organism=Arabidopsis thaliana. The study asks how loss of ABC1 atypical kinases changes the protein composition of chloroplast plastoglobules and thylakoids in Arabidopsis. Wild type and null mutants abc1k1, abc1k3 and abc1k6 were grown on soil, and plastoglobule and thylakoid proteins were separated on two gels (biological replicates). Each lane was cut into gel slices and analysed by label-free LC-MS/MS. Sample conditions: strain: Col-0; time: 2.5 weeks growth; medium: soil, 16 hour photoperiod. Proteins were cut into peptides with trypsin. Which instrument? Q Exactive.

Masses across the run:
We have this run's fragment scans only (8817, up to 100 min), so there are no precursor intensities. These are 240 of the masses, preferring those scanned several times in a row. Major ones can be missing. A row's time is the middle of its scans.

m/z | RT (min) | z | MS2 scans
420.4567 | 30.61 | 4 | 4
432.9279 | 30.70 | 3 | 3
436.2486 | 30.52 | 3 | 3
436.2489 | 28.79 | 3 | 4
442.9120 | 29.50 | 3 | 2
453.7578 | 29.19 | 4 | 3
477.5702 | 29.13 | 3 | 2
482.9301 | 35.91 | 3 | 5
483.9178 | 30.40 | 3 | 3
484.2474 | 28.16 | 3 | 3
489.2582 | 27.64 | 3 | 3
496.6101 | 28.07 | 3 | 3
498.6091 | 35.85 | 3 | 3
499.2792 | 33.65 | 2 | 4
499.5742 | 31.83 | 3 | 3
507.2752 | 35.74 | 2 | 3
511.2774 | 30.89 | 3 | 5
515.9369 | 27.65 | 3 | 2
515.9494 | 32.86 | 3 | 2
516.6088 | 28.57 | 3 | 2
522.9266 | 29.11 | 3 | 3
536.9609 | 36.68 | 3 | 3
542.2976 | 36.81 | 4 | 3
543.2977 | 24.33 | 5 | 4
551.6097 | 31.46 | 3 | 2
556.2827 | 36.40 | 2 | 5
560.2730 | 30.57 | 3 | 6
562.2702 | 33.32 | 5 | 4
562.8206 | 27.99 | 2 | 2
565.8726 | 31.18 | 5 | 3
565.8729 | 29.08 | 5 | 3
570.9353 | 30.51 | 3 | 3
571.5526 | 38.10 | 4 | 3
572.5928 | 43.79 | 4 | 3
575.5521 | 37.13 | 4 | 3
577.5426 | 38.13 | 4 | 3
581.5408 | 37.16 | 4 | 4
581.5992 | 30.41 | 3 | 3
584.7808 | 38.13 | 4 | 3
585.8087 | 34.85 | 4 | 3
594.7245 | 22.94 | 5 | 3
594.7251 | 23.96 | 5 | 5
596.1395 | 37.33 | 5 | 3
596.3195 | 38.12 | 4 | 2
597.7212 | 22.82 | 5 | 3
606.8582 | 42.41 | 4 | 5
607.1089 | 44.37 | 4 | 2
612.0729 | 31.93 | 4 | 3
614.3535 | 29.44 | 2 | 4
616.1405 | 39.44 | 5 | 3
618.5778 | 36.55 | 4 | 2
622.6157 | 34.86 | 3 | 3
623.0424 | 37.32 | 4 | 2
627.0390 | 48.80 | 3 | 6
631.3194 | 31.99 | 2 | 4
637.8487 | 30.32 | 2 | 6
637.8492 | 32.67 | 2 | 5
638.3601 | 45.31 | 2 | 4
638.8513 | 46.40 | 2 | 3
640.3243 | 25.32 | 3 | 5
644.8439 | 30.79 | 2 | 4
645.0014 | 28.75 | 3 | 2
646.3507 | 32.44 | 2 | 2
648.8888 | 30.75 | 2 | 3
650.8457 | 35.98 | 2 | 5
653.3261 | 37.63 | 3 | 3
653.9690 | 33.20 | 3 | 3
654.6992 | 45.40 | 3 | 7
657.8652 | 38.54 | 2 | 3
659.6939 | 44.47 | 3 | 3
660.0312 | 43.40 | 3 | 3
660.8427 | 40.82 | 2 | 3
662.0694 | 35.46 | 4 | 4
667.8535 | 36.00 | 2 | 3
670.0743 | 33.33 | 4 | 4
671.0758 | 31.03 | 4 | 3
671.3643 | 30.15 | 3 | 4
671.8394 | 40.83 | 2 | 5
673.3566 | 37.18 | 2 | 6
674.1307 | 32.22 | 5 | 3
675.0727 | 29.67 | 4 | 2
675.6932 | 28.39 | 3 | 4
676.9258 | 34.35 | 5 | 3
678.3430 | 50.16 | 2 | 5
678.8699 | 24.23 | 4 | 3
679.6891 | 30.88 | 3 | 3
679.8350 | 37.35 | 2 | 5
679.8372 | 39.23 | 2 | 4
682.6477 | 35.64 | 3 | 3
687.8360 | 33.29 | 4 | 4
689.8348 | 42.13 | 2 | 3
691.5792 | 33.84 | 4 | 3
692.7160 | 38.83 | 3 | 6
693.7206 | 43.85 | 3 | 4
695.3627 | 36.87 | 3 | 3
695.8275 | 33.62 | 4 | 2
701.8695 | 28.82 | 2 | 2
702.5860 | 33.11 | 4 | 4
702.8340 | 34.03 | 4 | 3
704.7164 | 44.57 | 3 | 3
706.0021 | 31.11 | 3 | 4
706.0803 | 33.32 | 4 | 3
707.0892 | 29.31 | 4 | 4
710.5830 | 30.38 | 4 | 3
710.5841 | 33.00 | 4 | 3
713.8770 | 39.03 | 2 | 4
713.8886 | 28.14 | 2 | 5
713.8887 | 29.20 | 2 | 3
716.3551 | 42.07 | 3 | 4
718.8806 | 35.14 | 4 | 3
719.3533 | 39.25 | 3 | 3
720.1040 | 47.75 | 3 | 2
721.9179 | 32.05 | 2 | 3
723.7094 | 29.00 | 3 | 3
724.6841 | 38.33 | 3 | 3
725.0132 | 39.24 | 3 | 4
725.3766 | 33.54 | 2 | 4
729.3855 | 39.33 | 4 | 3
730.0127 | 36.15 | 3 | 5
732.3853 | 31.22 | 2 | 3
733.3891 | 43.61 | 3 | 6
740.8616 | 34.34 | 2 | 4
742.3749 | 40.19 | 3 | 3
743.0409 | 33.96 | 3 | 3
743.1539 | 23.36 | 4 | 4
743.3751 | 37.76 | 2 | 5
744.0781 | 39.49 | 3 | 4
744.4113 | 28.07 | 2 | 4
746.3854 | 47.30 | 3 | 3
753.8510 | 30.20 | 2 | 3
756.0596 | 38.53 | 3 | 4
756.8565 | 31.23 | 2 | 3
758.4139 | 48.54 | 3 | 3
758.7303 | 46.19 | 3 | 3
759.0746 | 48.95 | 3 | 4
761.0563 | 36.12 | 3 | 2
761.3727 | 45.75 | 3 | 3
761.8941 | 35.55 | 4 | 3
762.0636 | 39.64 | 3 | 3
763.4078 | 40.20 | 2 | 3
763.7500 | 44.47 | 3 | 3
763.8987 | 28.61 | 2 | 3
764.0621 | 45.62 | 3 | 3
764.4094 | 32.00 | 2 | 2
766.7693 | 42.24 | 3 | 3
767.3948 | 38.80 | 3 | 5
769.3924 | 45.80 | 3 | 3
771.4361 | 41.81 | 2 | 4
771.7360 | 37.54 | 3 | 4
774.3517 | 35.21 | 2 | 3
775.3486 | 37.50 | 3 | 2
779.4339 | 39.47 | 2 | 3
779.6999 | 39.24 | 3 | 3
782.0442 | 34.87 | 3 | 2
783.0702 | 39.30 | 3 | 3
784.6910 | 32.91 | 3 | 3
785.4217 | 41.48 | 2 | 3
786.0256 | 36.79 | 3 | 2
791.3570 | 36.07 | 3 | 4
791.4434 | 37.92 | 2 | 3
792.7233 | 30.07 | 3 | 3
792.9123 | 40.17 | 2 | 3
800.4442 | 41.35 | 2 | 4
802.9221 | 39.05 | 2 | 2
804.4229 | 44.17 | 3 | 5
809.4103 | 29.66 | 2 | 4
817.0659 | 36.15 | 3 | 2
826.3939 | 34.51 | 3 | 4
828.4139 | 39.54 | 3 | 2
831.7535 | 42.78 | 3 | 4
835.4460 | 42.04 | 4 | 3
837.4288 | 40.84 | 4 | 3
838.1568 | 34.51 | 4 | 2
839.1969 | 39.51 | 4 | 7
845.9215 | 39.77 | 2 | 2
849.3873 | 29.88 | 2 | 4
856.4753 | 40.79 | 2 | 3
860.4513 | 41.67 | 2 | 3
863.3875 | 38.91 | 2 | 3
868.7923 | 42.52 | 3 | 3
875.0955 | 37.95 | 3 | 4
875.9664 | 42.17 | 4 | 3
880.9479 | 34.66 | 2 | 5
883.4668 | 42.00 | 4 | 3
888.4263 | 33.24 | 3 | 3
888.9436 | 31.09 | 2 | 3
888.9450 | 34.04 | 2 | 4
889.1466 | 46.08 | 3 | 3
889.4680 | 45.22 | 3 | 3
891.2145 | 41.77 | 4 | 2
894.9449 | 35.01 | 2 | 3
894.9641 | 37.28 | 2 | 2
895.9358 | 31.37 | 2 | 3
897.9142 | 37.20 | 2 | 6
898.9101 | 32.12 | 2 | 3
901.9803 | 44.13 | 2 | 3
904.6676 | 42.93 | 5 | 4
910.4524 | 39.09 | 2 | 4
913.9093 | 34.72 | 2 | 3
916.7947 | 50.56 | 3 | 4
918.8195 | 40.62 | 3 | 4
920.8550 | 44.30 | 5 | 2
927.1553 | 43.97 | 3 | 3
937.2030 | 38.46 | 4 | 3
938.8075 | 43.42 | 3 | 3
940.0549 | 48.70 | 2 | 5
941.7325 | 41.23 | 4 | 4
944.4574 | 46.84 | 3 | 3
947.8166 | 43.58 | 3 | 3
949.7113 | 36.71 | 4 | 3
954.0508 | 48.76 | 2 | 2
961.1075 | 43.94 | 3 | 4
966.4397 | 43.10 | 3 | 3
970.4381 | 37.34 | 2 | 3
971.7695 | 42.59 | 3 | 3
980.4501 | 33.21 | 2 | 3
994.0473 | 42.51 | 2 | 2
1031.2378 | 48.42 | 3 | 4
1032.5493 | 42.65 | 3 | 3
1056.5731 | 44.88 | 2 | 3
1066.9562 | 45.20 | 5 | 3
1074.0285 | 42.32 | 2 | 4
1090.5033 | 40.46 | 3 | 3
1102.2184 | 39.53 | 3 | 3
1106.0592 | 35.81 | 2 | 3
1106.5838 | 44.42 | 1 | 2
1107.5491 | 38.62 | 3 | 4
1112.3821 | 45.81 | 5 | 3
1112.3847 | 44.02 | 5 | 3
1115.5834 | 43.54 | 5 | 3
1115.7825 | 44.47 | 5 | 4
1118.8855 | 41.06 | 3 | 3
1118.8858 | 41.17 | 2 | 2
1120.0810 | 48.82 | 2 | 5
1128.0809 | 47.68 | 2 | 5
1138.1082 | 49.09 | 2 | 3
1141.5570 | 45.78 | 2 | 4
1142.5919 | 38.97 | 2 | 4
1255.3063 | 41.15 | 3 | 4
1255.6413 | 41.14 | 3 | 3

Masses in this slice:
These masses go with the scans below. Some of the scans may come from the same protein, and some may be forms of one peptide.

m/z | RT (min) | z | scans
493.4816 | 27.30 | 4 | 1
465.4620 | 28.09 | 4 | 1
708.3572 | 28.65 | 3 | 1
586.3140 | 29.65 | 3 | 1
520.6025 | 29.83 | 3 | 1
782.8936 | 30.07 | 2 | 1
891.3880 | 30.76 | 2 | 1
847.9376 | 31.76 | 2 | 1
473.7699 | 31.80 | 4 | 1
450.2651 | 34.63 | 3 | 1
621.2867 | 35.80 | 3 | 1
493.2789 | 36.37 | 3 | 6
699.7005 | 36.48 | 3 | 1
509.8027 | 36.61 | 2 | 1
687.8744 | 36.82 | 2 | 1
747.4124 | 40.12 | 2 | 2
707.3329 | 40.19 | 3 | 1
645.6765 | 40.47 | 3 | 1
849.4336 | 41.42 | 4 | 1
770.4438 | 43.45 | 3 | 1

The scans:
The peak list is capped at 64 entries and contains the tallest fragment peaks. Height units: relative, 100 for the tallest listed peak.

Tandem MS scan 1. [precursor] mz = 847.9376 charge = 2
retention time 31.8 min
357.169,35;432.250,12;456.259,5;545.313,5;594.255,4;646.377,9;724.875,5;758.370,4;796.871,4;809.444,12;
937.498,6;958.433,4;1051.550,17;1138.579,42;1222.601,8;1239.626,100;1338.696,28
Candidate: LDQVTSNQYTIDAVK
How sure: very high
Peak identities:
- y11+, 1239.626
- y10+, 1138.579
- y12+, 1338.696
- y9+, 1051.550
- y7+, 809.444
- y4+, 432.250
- y6+, 646.377
- y11-NH3+, 1222.601
- y8+, 937.498
- y13-H2O++, 724.875
- b7+, 758.370

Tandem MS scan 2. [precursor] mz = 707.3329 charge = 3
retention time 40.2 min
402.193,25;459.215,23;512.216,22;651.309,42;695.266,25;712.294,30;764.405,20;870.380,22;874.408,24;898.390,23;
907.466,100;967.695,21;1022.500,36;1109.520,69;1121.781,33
Candidate: FSNYEAWLSDPTHIGPSAQ
How sure: high
Peak identities:
- y9+, 907.466
- y11+, 1109.520
- y10+, 1022.500
- b6+, 712.294
- b6-NH3+, 695.266
- y4+, 402.193
- y5+, 459.215
- b7+, 898.390
- b4+, 512.216
- a7+, 870.380

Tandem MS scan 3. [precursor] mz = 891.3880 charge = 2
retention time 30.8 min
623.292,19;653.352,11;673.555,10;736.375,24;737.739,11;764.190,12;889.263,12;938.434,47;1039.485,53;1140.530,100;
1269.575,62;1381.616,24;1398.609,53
Candidate: GYYEETTSDINGNYR
How sure: very high
Peak identities:
- y10+, 1140.530
- y11+, 1269.575
- y12+, 1398.609
- y9+, 1039.485
- y8+, 938.434
- y6+, 736.375
- y5+, 623.292

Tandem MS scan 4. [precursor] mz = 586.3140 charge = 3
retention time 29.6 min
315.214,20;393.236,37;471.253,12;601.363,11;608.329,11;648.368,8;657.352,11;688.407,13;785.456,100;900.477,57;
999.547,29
Candidate: AVSWVNTVDPSTGKPAK
How sure: high
Peak identities:
- y8+, 785.456
- y9+, 900.477
- y8++, 393.236
- y10+, 999.547
- y7+, 688.407
- internal PSTGK, 471.253
- y6+, 601.363
- y13++, 657.352

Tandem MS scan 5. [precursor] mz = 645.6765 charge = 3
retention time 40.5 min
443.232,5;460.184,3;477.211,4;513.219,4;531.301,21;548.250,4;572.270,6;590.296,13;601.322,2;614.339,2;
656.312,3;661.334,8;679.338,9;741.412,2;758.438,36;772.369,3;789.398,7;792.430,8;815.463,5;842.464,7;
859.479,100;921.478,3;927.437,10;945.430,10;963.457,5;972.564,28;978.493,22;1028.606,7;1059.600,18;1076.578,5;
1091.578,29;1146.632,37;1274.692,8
Candidate: ITGGNFAQSSITINGWLR
How sure: very high
Peak identities:
- y7+, 859.479
- y10+, 1146.632
- y6+, 758.438
- y8+, 972.564
- y4+, 531.301
- y9+, 1059.600
- b6+, 590.296
- b7+, 661.334
- y11+, 1274.692
- y7-NH3+, 842.464
- b8+, 789.398
- b10+, 963.457
- b5+, 443.232
- b8-NH3+, 772.369
- y6-NH3+, 741.412

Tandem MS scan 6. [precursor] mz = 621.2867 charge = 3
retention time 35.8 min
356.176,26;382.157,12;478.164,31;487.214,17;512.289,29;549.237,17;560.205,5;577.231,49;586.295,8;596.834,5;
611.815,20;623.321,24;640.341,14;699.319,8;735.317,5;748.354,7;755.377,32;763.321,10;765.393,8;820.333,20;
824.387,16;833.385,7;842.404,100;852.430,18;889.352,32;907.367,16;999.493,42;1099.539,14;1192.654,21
Candidate: M(+15.99)QSDVWGSISDQGVVTH
How sure: very high
Peak identities:
- y8+, 842.404
- b5+, 577.231
- b8-H2O+, 889.352
- y7+, 755.377
- b4+, 478.164
- y5+, 512.289
- y6-NH3+, 623.321
- b7+, 820.333
- a5+, 549.237
- b8+, 907.367
- y8-H2O+, 824.387
- y6+, 640.341
- y11+, 1099.539
- b6+, 763.321
- a6+, 735.317
- b5-NH3+, 560.205

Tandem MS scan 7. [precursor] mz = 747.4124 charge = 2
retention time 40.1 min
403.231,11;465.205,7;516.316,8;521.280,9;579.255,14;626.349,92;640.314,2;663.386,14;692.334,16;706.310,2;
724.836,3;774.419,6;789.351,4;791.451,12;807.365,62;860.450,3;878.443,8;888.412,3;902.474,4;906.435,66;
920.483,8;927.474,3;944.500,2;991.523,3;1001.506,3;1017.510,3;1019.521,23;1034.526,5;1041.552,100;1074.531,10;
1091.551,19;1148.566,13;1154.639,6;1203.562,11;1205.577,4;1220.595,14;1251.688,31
Candidate: EIPLPH(+15.99)EFILNR
How sure: low
Peak identities:
- y8+, 1041.552
- y10++, 626.349
- y10+, 1251.688
- y6+, 791.451
- y8++, 521.280
- y6-NH3+, 774.419
- y9+, 1154.639
- y7-NH3+, 927.474
- y7+, 944.500
- internal PH(+15.99)EFI, 640.314

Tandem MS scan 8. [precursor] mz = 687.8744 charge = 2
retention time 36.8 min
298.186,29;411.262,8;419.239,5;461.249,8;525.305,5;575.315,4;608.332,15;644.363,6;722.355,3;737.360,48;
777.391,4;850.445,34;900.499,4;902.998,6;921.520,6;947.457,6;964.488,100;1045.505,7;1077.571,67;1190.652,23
Candidate: SPLLNIEFSQAR
How sure: very high
Peak identities:
- y8+, 964.488
- y9+, 1077.571
- y6+, 737.360
- y7+, 850.445
- y10+, 1190.652
- y4+, 461.249
- b4+, 411.262
- y8-NH3+, 947.457
- y11++, 644.363
- b5+, 525.305

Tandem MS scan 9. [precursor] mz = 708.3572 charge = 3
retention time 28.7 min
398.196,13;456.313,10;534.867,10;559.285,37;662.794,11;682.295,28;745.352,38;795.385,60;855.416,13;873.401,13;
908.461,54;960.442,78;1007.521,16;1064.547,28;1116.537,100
Candidate: HASSQNGLLVGVSQGEPTGER
How sure: high
Peak identities:
- y11+, 1116.537
- y9+, 960.442
- b8+, 795.385
- b9+, 908.461
- y7+, 745.352
- y5+, 559.285
- b7+, 682.295
- b11+, 1064.547
- b10+, 1007.521
- b8++, 398.196
- y8+, 873.401

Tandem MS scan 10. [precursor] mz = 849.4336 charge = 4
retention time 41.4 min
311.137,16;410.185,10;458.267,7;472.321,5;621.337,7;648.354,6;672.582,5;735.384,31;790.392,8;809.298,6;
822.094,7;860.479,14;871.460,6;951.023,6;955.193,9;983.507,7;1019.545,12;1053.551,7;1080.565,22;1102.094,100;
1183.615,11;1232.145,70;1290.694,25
Candidate: FYVLDM(+15.99)FPYPSGAGLHVGHPLGYTATDILAR
How sure: high
Peak identities:
- y22++, 1102.094
- y24++, 1232.145
- y12+, 1290.694
- y10+, 1080.565
- b2+, 311.137
- y8+, 860.479
- y23++, 1183.615
- y21++, 1053.551
- y4+, 472.321

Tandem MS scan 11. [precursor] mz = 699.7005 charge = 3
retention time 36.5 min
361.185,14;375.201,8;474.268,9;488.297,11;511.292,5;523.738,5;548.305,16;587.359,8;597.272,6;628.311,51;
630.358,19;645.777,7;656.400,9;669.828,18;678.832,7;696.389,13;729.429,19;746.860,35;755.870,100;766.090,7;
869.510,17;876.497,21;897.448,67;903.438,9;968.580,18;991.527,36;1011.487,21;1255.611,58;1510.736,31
Candidate: IIFNVPGTPFNPHDSNSLK
How sure: high
Peak identities:
- y14++, 755.870
- y8+, 897.448
- y11+, 1255.611
- y11++, 628.311
- y14-H2O++, 746.860
- y14+, 1510.736
- y9+, 1011.487
- y12-H2O++, 669.828
- y5+, 548.305
- b5+, 587.359
- y12++, 678.832

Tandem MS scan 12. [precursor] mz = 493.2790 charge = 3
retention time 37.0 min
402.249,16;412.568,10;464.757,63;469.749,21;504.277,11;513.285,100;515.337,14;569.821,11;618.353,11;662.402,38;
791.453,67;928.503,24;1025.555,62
Candidate: EIPLPHEFILNR
How sure: very high
Peak identities:
- y8++, 513.285
- y6+, 791.453
- y7++, 464.757
- y8+, 1025.555
- y5+, 662.402
- y7+, 928.503
- y3+, 402.249
- y4+, 515.337
- y9++, 569.821
- y8-H2O++, 504.277
- y10++, 618.353
- y10+++, 412.568

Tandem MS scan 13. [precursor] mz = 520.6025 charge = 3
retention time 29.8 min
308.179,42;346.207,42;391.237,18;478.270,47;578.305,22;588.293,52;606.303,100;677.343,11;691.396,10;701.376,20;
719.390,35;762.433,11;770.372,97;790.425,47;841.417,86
Candidate: LGHPNSLAYESFPK
How sure: high
Peak identities:
- b6+, 606.303
- y6+, 770.372
- y7+, 841.417
- b6-H2O+, 588.293
- b8+, 790.425
- y4+, 478.270
- b7+, 719.390
- b7-H2O+, 701.376
- y3+, 391.237
- a8+, 762.433
- a7+, 691.396

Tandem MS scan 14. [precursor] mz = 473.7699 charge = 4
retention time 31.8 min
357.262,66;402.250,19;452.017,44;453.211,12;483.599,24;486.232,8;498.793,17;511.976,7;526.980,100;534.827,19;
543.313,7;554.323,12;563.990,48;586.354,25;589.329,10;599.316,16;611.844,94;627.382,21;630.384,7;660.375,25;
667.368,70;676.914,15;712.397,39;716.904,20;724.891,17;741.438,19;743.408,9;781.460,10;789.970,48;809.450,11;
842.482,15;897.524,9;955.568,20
Candidate: SPEPEVK(+57.02)ILVDRDPIK
How sure: high
Peak identities:
- y13+++, 526.980
- y13++, 789.970
- y10++, 627.382
- y8+, 955.568
- y9++, 534.827
- y12++, 741.438
- y11++, 676.914
- y7+, 842.482
- y13-NH3++, 781.460
- y6+, 743.408
- internal VDRD, 486.232

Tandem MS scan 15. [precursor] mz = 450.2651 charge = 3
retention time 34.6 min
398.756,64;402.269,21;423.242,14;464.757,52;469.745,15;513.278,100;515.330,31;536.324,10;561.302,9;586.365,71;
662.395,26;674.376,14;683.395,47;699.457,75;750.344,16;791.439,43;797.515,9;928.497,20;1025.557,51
Relative to scan 12, the neutral mass is about 129.04 Da lighter. The peaks in common include scan 12's y4+, y5+, y6+, y7+, y7++, y8+ and y8++.
Candidate: IPLPHEFILNR
How sure: very high
Peak identities:
- y8++, 513.278
- y7++, 464.757
- y8+, 1025.557
- y6+, 791.439
- y4+, 515.330
- y5+, 662.395
- y7+, 928.497
- y9-NH3++, 561.302

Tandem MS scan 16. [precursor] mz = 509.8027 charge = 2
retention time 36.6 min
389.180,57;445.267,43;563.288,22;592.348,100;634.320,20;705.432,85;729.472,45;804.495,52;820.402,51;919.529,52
Candidate: VDVLFANIK
How sure: very high
Peak identities:
- y5+, 592.348
- y6+, 705.432
- y7+, 804.495
- y8+, 919.529

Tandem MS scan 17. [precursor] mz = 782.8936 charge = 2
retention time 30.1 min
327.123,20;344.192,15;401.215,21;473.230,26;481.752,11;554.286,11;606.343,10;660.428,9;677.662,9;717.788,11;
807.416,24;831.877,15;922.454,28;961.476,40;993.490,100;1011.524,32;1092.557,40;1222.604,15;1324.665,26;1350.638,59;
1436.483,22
Candidate: TLEEVADNSSSAITK
How sure: high
Peak identities:
- y10+, 993.490
- y13+, 1350.638
- y11+, 1092.557
- y9+, 922.454
- b4+, 473.230
- y8+, 807.416
- b5-H2O+, 554.286
- y6+, 606.343

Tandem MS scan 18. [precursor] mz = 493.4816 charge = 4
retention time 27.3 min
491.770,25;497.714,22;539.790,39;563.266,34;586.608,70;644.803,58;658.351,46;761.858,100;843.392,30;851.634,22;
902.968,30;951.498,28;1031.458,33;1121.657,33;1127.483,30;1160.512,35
Candidate: DVAYSFKEDEEEEKPR
How sure: high
Peak identities:
- y12++, 761.858
- y10++, 644.803
- y5+, 658.351
- y9+, 1160.512
- y8+, 1031.458
- y13++, 843.392

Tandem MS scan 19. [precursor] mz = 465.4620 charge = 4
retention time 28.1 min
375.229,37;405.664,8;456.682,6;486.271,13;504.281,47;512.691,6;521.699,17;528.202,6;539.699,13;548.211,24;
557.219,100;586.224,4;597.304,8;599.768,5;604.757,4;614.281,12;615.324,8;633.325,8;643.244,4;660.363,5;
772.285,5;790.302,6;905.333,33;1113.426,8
Candidate: AHDFDSHTSDLEEISR
How sure: high
Peak identities:
- b10++, 557.219
- y4+, 504.281
- b10-H2O++, 548.211
- y4-H2O+, 486.271
- b10+, 1113.426
- b7++, 405.664
- y5+, 633.325
- b11-H2O++, 604.757
- b5+, 586.224

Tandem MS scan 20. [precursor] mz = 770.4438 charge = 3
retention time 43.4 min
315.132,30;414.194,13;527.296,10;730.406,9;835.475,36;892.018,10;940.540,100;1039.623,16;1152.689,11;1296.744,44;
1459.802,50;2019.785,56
Candidate: NEAVLLPIYGSLVPFHVATIR
How sure: high
Peak identities:
- y8+, 940.540
- y13+, 1459.802
- y12+, 1296.744
- y15++, 835.475
- b3+, 315.132
- b4+, 414.194
- y10+, 1152.689
- y16++, 892.018
- y13++, 730.406

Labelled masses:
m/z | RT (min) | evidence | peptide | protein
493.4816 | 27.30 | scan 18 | DVAYSFKEDEEEEKPR | SPT16
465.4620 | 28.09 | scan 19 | AHDFDSHTSDLEEISR | psaA
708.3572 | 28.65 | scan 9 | HASSQNGLLVGVSQGEPTGER | THO2
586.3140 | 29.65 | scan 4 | AVSWVNTVDPSTGKPAK | EMB2369
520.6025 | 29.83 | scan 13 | LGHPNSLAYESFPK | EMB2369
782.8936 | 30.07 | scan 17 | TLEEVADNSSSAITK | THO2
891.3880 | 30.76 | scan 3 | GYYEETTSDINGNYR | hypothetical protein (A0A7G2EWY5)
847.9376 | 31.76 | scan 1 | LDQVTSNQYTIDAVK | hypothetical protein (A0A7G2EWY5)
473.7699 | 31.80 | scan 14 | SPEPEVK(+57.02)ILVDRDPIK | psaA
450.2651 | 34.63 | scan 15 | IPLPHEFILNR | psaA
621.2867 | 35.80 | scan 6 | M(+15.99)QSDVWGSISDQGVVTH | psaA
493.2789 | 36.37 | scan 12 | EIPLPHEFILNR | psaA
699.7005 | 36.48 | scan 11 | IIFNVPGTPFNPHDSNSLK | SPT16
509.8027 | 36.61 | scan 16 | VDVLFANIK | SPT16
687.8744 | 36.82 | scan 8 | SPLLNIEFSQAR | hypothetical protein (A0A7G2EWY5)
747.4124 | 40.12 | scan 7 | EIPLPH(+15.99)EFILNR (only a guess) | psaA, if the peptide is right
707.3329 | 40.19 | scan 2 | FSNYEAWLSDPTHIGPSAQ | psaA
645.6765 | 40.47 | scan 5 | ITGGNFAQSSITINGWLR | psaA
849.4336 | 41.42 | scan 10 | FYVLDM(+15.99)FPYPSGAGLHVGHPLGYTATDILAR | EMB2369
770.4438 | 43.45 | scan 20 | NEAVLLPIYGSLVPFHVATIR | SPT16

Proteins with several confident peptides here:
- Scans 1, 3 and 8: 3 peptides of hypothetical protein (AT9943_LOCUS14298, A0A7G2EWY5). These scans cover residues 402-416, 520-531 and 1002-1016 of its 1230 residues.
- Scans 2, 5, 6, 12, 14, 15 and 19: 7 peptides of Photosystem I P700 chlorophyll a apoprotein A1 (psaA, P56766). These scans cover residues 5-20, 53-68, 95-113, 233-244 and 612-646 of its 750 residues. Scan 7 may belong here too.
- Scans 4, 10 and 13: 3 peptides of Leucine--tRNA ligase, chloroplastic/mitochondrial (EMB2369, Q9XEA0). These scans cover residues 117-147, 568-584 and 880-893 of its 973 residues.
- Scans 9 and 17: 2 peptides of THO complex subunit 2 (THO2, F4IAT2). These scans cover residues 950-964 and 1236-1256 of its 1823 residues.
- Scans 11, 16, 18 and 20: 4 peptides of FACT complex subunit SPT16 (SPT16, O82491). These scans cover residues 455-470, 561-581, 597-615 and 717-725 of its 1074 residues.